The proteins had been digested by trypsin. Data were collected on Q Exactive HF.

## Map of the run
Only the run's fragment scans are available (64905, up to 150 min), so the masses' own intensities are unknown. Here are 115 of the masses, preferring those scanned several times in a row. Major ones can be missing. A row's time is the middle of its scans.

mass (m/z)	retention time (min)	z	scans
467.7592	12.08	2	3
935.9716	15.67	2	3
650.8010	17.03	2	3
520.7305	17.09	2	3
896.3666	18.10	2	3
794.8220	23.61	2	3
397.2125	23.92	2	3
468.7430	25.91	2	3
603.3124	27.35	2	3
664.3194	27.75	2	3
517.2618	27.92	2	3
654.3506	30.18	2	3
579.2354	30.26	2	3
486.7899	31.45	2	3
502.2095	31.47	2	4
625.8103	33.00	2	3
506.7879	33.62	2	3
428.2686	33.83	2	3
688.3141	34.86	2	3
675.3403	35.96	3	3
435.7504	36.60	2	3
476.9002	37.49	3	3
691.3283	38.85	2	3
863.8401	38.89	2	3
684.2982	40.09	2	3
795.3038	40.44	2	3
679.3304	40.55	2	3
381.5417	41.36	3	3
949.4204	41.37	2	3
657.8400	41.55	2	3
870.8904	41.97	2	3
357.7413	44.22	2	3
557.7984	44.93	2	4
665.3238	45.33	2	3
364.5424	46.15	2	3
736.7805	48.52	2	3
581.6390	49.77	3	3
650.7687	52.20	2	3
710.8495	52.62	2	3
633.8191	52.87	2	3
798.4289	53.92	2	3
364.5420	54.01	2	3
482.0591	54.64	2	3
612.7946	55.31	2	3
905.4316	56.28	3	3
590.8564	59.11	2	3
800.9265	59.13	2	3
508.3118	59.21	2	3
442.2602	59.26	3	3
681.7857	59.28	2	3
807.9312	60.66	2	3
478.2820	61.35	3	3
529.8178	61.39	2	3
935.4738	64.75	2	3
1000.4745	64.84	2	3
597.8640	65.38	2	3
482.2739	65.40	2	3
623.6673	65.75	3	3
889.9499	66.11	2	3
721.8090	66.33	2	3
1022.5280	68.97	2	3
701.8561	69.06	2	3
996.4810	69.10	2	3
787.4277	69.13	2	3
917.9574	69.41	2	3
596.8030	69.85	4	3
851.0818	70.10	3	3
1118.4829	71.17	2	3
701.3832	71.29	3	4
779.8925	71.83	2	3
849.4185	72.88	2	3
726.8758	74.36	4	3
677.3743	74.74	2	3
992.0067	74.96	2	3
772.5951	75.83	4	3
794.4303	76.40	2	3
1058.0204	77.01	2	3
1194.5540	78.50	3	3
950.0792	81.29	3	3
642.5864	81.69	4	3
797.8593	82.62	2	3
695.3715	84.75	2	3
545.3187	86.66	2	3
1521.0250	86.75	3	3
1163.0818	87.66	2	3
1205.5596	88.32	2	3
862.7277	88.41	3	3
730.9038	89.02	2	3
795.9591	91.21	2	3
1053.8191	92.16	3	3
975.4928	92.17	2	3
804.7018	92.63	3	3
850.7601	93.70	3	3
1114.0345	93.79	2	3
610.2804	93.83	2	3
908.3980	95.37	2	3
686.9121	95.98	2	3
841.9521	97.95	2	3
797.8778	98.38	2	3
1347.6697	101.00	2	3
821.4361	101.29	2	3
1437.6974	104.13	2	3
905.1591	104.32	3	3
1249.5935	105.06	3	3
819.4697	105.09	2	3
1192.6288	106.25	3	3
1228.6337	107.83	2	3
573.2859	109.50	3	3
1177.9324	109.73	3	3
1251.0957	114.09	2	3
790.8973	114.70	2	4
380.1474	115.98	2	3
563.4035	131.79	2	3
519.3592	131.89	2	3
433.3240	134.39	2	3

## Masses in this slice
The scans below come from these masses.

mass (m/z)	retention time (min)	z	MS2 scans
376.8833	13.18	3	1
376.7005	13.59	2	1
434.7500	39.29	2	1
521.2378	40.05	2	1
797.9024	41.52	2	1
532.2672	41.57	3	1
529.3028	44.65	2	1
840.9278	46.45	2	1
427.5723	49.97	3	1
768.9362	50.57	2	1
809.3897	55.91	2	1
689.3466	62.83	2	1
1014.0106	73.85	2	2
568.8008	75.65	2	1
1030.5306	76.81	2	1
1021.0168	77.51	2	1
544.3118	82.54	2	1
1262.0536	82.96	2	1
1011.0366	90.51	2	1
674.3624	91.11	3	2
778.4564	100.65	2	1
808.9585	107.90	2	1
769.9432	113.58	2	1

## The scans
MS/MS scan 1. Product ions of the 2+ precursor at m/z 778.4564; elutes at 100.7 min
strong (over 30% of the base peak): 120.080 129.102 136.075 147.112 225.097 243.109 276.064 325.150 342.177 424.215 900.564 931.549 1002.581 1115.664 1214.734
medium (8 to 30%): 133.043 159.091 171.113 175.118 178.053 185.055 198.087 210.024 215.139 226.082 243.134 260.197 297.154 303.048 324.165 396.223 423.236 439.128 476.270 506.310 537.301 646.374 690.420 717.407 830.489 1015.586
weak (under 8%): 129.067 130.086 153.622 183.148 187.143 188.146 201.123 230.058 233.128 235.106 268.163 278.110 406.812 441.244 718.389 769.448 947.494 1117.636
Fragment annotation:
int(AG): 129.067
y1-H2O: 129.102
y1-NH3: 130.086
y1: 147.112
int(GL): 171.113
int(TI-CO): 187.143
int(LS): 201.123
int(TI): 215.139
b2-H2O: 225.097
b2-NH3: 226.082
b2: 243.109
int(EL): 243.134
y2: 260.197
b3-H2O: 324.165
b3-NH3: 325.150
b3: 342.177
b4-H2O: 423.236
b4-NH3: 424.215
b4: 441.244
y4: 476.270
b5-NH3: 537.301
y6: 646.374
y7: 717.407
parent-H2O++: 769.448
y8: 830.489
y9: 931.549
y10: 1002.581
y11: 1115.664
y12: 1214.734
Possible sequences:
1. QNVVLATIAGLSELK (prob. 0.99)

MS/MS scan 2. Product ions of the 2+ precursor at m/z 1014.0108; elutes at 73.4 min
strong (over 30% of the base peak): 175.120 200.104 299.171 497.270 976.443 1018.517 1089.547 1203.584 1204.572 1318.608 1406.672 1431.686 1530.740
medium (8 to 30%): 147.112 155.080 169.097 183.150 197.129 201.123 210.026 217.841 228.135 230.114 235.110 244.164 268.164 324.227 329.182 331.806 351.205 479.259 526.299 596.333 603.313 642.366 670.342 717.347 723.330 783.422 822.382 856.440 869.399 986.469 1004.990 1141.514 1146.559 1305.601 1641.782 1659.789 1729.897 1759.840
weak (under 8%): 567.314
Fragment annotation:
b2: 169.097
y1: 175.120
int(PV): 197.129
int(VT): 201.123
int(QV): 228.135
int(TQ): 230.114
b3: 268.164
int(VTQ): 329.182
b4-H2O: 351.205
b5-H2O: 479.259
b5: 497.270
b6: 596.333
y5: 603.313
y6: 717.347
y8: 976.443
parent-H2O++: 1004.990
y9: 1089.547
y10: 1146.559
y11: 1203.584
y12: 1318.608
y13: 1431.686
y14: 1530.740
y15-NH3: 1641.782
y16: 1759.840
Possible sequences:
1. APVTQVLDGGLC[Carbamidomethyl]VNVEEAR (prob. 0.99)

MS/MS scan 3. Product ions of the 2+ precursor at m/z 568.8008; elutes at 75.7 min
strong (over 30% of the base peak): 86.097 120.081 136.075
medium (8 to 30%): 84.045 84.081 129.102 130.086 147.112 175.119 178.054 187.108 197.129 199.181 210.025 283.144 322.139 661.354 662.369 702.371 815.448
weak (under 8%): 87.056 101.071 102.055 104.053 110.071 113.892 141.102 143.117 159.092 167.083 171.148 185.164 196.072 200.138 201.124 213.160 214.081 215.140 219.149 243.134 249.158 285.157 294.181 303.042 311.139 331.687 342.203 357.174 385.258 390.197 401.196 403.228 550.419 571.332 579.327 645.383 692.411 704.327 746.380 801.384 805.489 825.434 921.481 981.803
Fragment annotation:
immonium L/I: 86.097
immonium M: 104.053
immonium Y: 136.075
immonium W: 159.092
y1: 175.119
b3: 322.139
y3: 385.258
y4: 571.332
y5: 702.371
y6: 815.448
Possible sequences:
1. TGYIMWPIR (prob. 0.99)

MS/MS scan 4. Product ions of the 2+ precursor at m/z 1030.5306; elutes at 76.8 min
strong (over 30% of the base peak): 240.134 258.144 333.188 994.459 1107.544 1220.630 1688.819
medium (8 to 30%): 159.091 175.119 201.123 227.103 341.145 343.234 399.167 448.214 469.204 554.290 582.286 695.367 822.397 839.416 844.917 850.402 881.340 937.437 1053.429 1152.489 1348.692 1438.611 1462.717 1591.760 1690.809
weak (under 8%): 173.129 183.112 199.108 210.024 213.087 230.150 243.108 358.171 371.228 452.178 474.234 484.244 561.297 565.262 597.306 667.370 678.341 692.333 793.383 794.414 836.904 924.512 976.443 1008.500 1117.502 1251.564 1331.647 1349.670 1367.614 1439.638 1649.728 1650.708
Fragment annotation:
a2: 173.129
y1: 175.119
b2-H2O: 183.112
int(PE-CO): 199.108
b2: 201.123
int(PE): 227.103
a3: 230.150
b3-H2O: 240.134
int(NQ): 243.108
b3: 258.144
y3: 333.188
int(PEN): 341.145
a4: 343.234
b4: 371.228
y4: 448.214
int(PENQ): 469.204
y5: 561.297
int(PENQI): 582.286
y6: 692.333
int(PENQIL): 695.367
y7: 793.383
b8-NH3: 822.397
b8: 839.416
y16++: 844.917
y8: 850.402
y9: 937.437
y10-H2O: 976.443
y10: 994.459
y11: 1107.544
y12: 1220.630
y13-NH3: 1331.647
y13: 1348.692
y14: 1462.717
y15: 1591.760
y16: 1688.819
Possible sequences:
1. ISGLPENQILGSGTMLDSAR with an M+1 precursor (prob. 0.99)

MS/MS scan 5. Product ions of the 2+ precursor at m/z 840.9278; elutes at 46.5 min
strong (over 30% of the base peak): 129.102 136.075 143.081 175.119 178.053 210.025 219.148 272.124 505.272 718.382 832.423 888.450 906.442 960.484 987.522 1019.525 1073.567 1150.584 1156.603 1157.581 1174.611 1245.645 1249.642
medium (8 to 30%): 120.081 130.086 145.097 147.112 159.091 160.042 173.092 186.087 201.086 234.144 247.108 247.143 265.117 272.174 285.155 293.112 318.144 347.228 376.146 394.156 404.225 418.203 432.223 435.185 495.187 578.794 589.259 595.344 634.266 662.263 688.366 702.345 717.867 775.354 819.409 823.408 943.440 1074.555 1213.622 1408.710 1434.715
Fragment annotation:
immonium Y: 136.075
b2: 143.081
int(AT-CO): 145.097
int(AT): 173.092
y1: 175.119
int(AE): 201.086
int(EY-CO): 265.117
b3: 272.124
int(EY): 293.112
y4: 404.225
b4: 435.185
y5: 505.272
b6-H2O: 589.259
b7-H2O: 702.345
y7: 718.382
y8: 832.423
y9: 960.484
y10: 1073.567
y11-H2O: 1156.603
y11: 1174.611
y12: 1245.645
y13: 1408.710
Possible sequences:
1. AAEYATLQNNVTSAAR with an M+1 precursor (prob. 0.99)

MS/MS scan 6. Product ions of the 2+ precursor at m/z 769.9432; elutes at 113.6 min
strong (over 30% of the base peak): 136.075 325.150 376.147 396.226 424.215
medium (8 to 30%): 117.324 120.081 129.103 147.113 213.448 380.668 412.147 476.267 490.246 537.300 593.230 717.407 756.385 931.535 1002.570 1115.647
Relative to scan 1, the neutral mass is about 17.03 Da lighter. Shared peaks include that scan's y1, y4, y7, y9, y10 and y11. Moved by the same mass: scan 1's b3 to 325.150, b4 to 424.215.
Fragment annotation:
y1: 147.113
b3: 325.150
b4: 424.215
y4: 476.267
b5: 537.300
y7: 717.407
y9: 931.535
y10: 1002.570
y11: 1115.647
Possible sequences:
1. [Gln->pyro-Glu]-QNVVLATIAGLSELK (prob. 0.99)

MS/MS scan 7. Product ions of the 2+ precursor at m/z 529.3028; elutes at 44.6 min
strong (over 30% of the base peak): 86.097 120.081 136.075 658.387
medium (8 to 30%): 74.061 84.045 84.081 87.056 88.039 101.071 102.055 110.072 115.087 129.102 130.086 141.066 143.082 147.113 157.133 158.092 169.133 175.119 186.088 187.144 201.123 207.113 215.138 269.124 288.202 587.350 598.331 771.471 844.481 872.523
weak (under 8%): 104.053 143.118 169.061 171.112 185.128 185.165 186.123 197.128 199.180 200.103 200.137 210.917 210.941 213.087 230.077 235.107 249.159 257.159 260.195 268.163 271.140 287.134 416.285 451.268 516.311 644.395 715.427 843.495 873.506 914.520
Fragment annotation:
immonium K-NH3: 84.081
immonium L/I: 86.097
immonium D: 88.039
a2: 115.087
y1-H2O: 129.102
y1-NH3: 130.086
b2: 143.082
y1: 147.113
a3: 186.123
int(AAG): 200.103
y2: 260.195
b4: 271.140
y4: 416.285
y6: 644.395
y7: 715.427
y9: 843.495
y10: 914.520
Possible sequences:
1. AAAGAAIDGVLK with an M+1 precursor (prob. 0.85)

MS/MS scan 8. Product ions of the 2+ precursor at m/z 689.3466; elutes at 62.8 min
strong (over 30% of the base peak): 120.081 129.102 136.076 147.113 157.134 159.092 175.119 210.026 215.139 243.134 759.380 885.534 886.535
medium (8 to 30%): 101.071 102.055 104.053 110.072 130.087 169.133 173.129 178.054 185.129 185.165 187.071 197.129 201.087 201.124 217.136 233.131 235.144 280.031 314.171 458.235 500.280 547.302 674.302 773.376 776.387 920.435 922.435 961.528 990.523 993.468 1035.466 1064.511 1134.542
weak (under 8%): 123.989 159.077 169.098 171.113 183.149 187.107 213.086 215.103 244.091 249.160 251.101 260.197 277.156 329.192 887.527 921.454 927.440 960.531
Fragment annotation:
immonium Y: 136.076
a2: 157.134
immonium W: 159.092
y1: 175.119
b2: 185.129
b3: 314.171
y4: 547.302
y6: 759.380
y7: 922.435
y8: 993.468
y9: 1064.511
Possible sequences:
1. ALQ[Deamidated]AAYPDWSVR (prob. 0.50)
2. AIQ[Deamidated]AAYPDWSVR (prob. 0.50)

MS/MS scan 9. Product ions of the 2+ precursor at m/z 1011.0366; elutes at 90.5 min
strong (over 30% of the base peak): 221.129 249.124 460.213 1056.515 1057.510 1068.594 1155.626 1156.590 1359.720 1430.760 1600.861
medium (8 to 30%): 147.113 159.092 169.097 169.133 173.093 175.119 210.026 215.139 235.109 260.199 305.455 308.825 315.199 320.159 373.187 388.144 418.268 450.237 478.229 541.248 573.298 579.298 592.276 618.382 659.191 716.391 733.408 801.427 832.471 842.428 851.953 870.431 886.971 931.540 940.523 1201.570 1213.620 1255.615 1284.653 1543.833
Fragment annotation:
y1: 147.113
int(AT): 173.093
a2: 221.129
int(FS): 235.109
b2: 249.124
y2: 260.199
b3: 320.159
y4: 418.268
b5-H2O: 460.213
b5: 478.229
b6-H2O: 573.298
y6: 618.382
y7-NH3: 716.391
y7: 733.408
y8: 832.471
y18++: 886.971
y9: 931.540
y10: 1068.594
y11: 1155.626
y13: 1359.720
y14: 1430.760
y15: 1543.833
y16: 1600.861
Possible sequences:
1. TFATGIAGFSHVVDSLSAIK (prob. 0.99)

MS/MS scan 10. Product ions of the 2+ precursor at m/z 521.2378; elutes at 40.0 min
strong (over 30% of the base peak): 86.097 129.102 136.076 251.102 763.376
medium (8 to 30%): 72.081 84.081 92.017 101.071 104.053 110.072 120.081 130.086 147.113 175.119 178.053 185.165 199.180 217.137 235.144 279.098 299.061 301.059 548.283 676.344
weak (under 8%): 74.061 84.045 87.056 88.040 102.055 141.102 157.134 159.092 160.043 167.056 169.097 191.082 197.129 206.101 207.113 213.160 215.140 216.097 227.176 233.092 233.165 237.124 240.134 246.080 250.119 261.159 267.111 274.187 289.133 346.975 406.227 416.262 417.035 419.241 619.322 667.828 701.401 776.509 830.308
Fragment annotation:
immonium E-H2O: 84.045
immonium L/I: 86.097
a1: 88.040
immonium E: 102.055
immonium M: 104.053
immonium Y: 136.076
y1: 175.119
int(SGA): 216.097
a2: 251.102
b2: 279.098
y2-NH3: 289.133
y3: 419.241
y4: 548.283
y5: 619.322
y6: 676.344
y7: 763.376
Possible sequences:
1. DYSGAEIMR (prob. 0.99)

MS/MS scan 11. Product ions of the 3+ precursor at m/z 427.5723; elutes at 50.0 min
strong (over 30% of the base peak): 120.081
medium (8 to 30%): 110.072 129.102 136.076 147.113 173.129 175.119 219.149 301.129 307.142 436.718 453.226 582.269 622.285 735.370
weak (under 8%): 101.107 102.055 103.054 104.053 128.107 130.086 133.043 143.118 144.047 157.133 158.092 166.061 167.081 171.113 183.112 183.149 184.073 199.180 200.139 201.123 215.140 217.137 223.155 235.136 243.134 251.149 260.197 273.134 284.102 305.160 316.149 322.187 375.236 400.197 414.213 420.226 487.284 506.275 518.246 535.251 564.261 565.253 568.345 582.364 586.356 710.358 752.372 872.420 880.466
Fragment annotation:
a1: 101.107
immonium E: 102.055
immonium M: 104.053
immonium F: 120.081
int(GI-CO): 143.118
y1-NH3: 158.092
int(GI): 171.113
int(TV-CO): 173.129
y1: 175.119
int(TV-H2O): 183.112
int(TV): 201.123
int(IE-CO): 215.140
int(IE): 243.134
y2-NH3: 305.160
y2: 322.187
y3: 453.226
y4-H2O: 564.261
b6-H2O: 568.345
y4: 582.269
b6: 586.356
y6: 752.372
Possible sequences:
1. KTVVTGIEMFR (prob. 0.99)
Looks chimeric with: FVYHLSDLC[Carbamidomethyl]K (3+, m/z 427.88): y1 147.113, y2 307.142, y3 420.226, y4 535.251, y5 622.285, y6 735.370

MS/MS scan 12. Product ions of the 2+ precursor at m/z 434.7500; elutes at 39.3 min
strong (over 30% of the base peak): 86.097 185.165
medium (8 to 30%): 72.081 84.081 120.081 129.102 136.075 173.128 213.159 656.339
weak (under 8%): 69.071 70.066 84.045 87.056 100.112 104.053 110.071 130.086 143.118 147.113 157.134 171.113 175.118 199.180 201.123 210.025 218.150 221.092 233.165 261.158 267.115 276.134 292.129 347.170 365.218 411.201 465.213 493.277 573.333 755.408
Fragment annotation:
immonium V: 72.081
immonium K-NH3: 84.081
immonium L/I: 86.097
immonium F: 120.081
y1-H2O: 129.102
y1-NH3: 130.086
immonium Y: 136.075
y1: 147.113
a2: 185.165
y2-NH3: 201.123
b2: 213.159
y2: 218.150
int(YG): 221.092
int(GAF): 276.134
int(YGA): 292.129
int(GAFA): 347.170
y3: 365.218
y5: 493.277
y6: 656.339
y7: 755.408
Possible sequences:
1. IVYGAFAK (prob. 0.99)

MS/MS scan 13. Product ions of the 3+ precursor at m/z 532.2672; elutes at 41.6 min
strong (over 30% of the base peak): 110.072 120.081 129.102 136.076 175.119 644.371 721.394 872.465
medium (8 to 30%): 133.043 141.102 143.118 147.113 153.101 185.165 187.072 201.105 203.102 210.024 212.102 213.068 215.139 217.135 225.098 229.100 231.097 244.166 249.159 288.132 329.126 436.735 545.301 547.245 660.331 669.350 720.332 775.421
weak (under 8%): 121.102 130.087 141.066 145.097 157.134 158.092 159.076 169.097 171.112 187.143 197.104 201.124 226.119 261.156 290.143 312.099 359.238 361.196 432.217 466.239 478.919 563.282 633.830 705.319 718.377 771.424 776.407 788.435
Fragment annotation:
immonium H: 110.072
a1: 133.043
y1-NH3: 158.092
y1: 175.119
int(PAG): 226.119
b3: 329.126
y3: 359.238
y8++: 436.735
y14+++: 478.919
y5: 545.301
y12++: 633.830
y6: 644.371
y13++: 669.350
b7-H2O: 705.319
y8: 872.465
Possible sequences:
1. C[Carbamidomethyl]PAGISHPMVGELAR (prob. 0.99)

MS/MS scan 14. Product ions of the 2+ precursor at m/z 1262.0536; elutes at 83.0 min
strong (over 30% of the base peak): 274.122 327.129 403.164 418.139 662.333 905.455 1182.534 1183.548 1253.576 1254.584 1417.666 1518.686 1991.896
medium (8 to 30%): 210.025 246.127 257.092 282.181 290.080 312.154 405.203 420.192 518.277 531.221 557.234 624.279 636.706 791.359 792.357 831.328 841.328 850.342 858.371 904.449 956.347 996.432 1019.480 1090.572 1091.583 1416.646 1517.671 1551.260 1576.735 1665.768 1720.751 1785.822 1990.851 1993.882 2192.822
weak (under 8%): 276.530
Fragment annotation:
a2: 246.127
b2: 274.122
int(C[Carbamidomethyl]E): 290.080
b3: 403.164
y3: 405.203
int(C[Carbamidomethyl]EQ): 418.139
y4: 518.277
b4: 531.221
y6: 662.333
y7: 791.359
y7 isotope: 792.357
y8: 904.449
y8 isotope: 905.455
y17++: 996.432
y9: 1019.480
y10: 1182.534
y11: 1253.576
y11 isotope: 1254.584
y12: 1416.646
y13: 1517.671
y13 isotope: 1518.686
y17: 1991.896
Possible sequences:
1. LC[Carbamidomethyl]EQPN[Deamidated]DFTYAYDLEGSIEEK with an M+1 precursor (prob. 0.80)
2. LC[Carbamidomethyl]EQPNDFTYAYDLEGSIEEK with an M+2 precursor (prob. 0.10)

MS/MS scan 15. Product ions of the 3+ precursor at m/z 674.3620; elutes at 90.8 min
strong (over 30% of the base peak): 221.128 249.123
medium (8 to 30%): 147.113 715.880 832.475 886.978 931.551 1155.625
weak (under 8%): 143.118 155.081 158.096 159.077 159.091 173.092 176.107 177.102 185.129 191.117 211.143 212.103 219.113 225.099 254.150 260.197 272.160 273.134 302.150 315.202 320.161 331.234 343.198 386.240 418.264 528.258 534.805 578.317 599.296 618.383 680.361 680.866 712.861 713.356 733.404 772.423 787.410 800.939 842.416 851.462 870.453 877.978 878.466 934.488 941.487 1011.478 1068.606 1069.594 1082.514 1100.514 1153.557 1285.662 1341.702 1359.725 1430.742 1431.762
Same neutral mass as scan 9, in a different charge state and at about the same time. Shared peaks include that scan's y7, y8, y9, y10, y11, y13, y14 and y18++.
Fragment annotation:
y1: 147.113
int(AT-H2O): 155.081
int(TG): 159.077
int(AT): 173.092
int(IA): 185.129
int(FA-CO): 191.117
int(FA): 219.113
a2: 221.128
int(SH): 225.099
b2: 249.123
int(TGI-H2O): 254.150
y2: 260.197
int(TGI): 272.160
b3-H2O: 302.150
b3: 320.161
y3: 331.234
int(ATGI): 343.198
y4: 418.264
y10++: 534.805
y11++: 578.317
y6: 618.383
y13++: 680.361
y13++ isotope: 680.866
y14++: 715.880
y7: 733.404
y15++: 772.423
y16++: 800.939
y8: 832.475
y17++: 851.462
y18-H2O++: 877.978
y18-NH3++: 878.466
y18++: 886.978
y9: 931.551
y10: 1068.606
y11: 1155.625
y12-NH3: 1285.662
y13-H2O: 1341.702
y13: 1359.725
y14: 1430.742
Possible sequences:
1. TFATGIAGFSHVVDSLSAIK (prob. 0.99)

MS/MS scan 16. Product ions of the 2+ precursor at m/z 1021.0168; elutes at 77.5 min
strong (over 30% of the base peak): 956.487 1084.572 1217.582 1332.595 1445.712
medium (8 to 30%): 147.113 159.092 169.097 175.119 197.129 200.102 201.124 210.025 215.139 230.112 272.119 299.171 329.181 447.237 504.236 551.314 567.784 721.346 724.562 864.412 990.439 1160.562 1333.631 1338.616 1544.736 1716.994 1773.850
Fragment annotation:
b2: 169.097
y1: 175.119
int(TQ): 230.112
int(VTQ): 329.181
y4: 504.236
y8: 990.439
y10: 1160.562
y11: 1217.582
y12: 1332.595
y13: 1445.712
y14: 1544.736
y16: 1773.850
Possible sequences:
1. APVTQVLDGGLC[Propionamide]VNVEEAR (prob. 0.35)

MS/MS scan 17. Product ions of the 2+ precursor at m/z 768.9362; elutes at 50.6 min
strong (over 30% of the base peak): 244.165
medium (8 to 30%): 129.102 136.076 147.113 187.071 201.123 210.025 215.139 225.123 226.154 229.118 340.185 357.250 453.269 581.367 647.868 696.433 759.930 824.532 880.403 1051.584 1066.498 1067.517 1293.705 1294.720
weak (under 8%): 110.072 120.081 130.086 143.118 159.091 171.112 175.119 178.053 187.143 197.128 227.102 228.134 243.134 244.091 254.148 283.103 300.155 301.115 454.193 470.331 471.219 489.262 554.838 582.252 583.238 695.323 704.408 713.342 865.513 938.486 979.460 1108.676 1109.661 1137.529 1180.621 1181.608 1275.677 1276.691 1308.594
Fragment annotation:
y1-H2O: 129.102
y1-NH3: 130.086
int(LG-CO): 143.118
y1: 147.113
int(LG): 171.112
int(GE): 187.071
a2: 215.139
b2-H2O: 225.123
y2-H2O: 226.154
int(PE): 227.102
int(NL): 228.134
b2: 243.134
int(GEG): 244.091
y2: 244.165
int(EGN-H2O): 283.103
b3: 300.155
int(EGN): 301.115
int(PEI): 340.185
y3: 357.250
int(PEIL): 453.269
y4: 470.331
y10++: 554.838
y5-H2O: 581.367
b6-H2O: 582.252
b6-NH3: 583.238
y12++: 647.868
b7-H2O: 695.323
y6: 696.433
y13++: 704.408
b7: 713.342
parent-H2O++: 759.930
y7: 824.532
b9: 938.486
b10: 1067.517
y10: 1108.676
b11: 1180.621
b12-H2O: 1275.677
b12-NH3: 1276.691
b12: 1293.705
y12: 1294.720
Possible sequences:
1. ELGEGNLKPEILPK (prob. 0.99)

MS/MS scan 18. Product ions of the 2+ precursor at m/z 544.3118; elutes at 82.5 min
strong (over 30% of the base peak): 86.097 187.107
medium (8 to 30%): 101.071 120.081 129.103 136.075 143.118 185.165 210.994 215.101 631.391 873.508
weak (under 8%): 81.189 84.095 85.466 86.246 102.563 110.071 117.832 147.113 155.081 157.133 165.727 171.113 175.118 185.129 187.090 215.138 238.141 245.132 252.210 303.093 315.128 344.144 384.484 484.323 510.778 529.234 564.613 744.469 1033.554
Fragment annotation:
immonium L/I: 86.097
immonium F: 120.081
y1: 175.118
a2: 187.107
b2: 215.101
b3: 344.144
y4: 484.323
y5: 631.391
y6: 744.469
y7: 873.508
Possible sequences:
1. DVEIFPVLR (prob. 0.99)

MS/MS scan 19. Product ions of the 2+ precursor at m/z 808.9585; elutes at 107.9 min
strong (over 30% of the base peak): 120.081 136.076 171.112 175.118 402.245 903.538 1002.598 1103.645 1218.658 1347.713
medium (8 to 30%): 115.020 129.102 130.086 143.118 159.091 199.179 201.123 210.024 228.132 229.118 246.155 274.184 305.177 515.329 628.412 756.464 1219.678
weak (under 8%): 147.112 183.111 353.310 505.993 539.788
Fragment annotation:
immonium F: 120.081
a2: 143.118
b2: 171.112
y1: 175.118
int(TV-H2O): 183.111
int(TV): 201.123
int(IGG): 228.132
int(VE): 229.118
y4: 402.245
y5: 515.329
y6: 628.412
y7: 756.464
y8: 903.538
y9: 1002.598
y10: 1103.645
y12: 1347.713
Possible sequences:
1. GLVEDTVFQLIGGLR (prob. 0.99)

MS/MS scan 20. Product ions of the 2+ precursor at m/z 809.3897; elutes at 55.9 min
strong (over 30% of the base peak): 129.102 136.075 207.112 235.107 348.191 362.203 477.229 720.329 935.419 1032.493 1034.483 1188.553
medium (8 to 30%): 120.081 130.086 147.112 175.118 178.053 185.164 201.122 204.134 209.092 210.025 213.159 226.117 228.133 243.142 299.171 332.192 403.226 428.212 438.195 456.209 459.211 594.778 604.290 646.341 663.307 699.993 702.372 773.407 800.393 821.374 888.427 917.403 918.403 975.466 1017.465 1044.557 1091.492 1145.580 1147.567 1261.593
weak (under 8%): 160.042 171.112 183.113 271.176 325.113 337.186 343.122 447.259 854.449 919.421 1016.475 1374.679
Fragment annotation:
immonium F: 120.081
a2: 129.102
y1-NH3: 130.086
y1: 147.112
b3: 228.133
a4: 271.176
b4: 299.171
y4-NH3: 459.211
y12++: 594.778
y6: 604.290
y9-H2O: 919.421
y10-H2O: 1016.475
y10-NH3: 1017.465
y10: 1034.483
y11: 1091.492
y12: 1188.553
Possible sequences:
1. GVAAMPGPFADGAEAEK (prob. 0.90)

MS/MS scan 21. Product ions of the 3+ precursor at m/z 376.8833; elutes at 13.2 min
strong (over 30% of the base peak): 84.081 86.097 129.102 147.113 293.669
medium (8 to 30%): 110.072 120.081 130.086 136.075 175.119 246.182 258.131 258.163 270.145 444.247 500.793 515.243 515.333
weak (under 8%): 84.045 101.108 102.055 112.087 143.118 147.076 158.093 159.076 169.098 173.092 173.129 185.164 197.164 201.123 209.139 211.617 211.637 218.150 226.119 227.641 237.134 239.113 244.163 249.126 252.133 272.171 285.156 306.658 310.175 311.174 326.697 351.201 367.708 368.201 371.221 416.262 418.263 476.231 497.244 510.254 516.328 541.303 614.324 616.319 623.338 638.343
Fragment annotation:
immonium K-NH3: 84.081
immonium K: 101.108
immonium R-NH3: 112.087
y1-H2O: 129.102
y1-NH3: 130.086
y1: 147.113
y4-NH3++: 201.123
y2: 246.182
b4-H2O++: 249.126
b4++: 258.131
y5++: 258.163
y4: 418.263
b4-H2O: 497.244
b5: 614.324
Possible sequences:
1. RKDDVPATVK (prob. 0.70)

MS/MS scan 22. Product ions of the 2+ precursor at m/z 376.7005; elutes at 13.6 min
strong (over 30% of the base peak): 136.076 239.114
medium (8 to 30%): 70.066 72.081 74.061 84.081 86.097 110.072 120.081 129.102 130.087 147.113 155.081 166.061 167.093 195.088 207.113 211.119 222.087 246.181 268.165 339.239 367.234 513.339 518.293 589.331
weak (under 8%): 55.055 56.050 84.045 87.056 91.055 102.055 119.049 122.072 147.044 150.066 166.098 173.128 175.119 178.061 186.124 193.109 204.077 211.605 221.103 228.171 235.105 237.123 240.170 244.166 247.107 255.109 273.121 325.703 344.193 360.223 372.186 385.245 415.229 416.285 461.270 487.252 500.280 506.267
Fragment annotation:
immonium V: 72.081
immonium T: 74.061
immonium K-NH3: 84.081
immonium N: 87.056
y1-H2O: 129.102
y1-NH3: 130.087
immonium Y: 136.076
y1: 147.113
a2: 207.113
y2-H2O: 228.171
b2: 235.105
y2: 246.181
int(GTN-H2O): 255.109
int(GTN): 273.121
y3: 360.223
int(GTNV): 372.186
y4: 461.270
y5-H2O: 500.280
y5: 518.293
y6: 589.331
Possible sequences:
1. YAGTNVK (prob. 0.99)

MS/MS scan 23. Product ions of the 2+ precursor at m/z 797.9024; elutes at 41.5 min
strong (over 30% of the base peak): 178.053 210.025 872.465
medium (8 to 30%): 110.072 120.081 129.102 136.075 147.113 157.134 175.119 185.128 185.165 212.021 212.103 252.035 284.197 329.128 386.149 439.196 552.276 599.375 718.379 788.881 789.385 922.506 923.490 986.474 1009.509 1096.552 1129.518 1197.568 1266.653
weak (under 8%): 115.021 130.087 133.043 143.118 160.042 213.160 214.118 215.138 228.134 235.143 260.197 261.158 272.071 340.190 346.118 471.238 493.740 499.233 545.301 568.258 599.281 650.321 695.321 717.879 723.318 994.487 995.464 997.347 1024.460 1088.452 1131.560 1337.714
The same neutral mass as scan 13, at another charge and at about the same time. Recurring here: that scan's b3, y1, y5 and y8.
Fragment annotation:
immonium H: 110.072
a1: 133.043
y1: 175.119
b3: 329.128
b4: 386.149
a5: 471.238
b5: 499.233
y5: 545.301
b6-H2O: 568.258
y14++: 717.879
b7: 723.318
parent-H2O++: 788.881
parent-NH3++: 789.385
y8: 872.465
y9: 1009.509
y10: 1096.552
y12: 1266.653
y13: 1337.714
Possible sequences:
1. C[Carbamidomethyl]PAGISHPMVGELAR (prob. 0.90)

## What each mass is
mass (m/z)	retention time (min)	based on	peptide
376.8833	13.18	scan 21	RKDDVPATVK (uncertain)
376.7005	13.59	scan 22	YAGTNVK
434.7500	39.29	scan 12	IVYGAFAK
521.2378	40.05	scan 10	DYSGAEIMR
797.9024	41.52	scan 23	C[Carbamidomethyl]PAGISHPMVGELAR
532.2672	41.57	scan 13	C[Carbamidomethyl]PAGISHPMVGELAR
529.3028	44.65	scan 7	AAAGAAIDGVLK with an M+1 precursor
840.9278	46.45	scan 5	AAEYATLQNNVTSAAR with an M+1 precursor
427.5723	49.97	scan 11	KTVVTGIEMFR
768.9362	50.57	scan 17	ELGEGNLKPEILPK
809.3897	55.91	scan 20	GVAAMPGPFADGAEAEK
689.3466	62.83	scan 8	ALQ[Deamidated]AAYPDWSVR (I or L uncertain)
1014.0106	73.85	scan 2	APVTQVLDGGLC[Carbamidomethyl]VNVEEAR
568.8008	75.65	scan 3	TGYIMWPIR
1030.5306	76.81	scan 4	ISGLPENQILGSGTMLDSAR with an M+1 precursor
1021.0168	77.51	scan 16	APVTQVLDGGLC[Propionamide]VNVEEAR (only a guess)
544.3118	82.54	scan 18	DVEIFPVLR
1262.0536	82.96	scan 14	LC[Carbamidomethyl]EQPN[Deamidated]DFTYAYDLEGSIEEK with an M+1 precursor (uncertain)
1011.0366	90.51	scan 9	TFATGIAGFSHVVDSLSAIK
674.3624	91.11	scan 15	TFATGIAGFSHVVDSLSAIK
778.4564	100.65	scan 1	QNVVLATIAGLSELK
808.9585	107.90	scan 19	GLVEDTVFQLIGGLR
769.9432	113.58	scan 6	[Gln->pyro-Glu]-QNVVLATIAGLSELK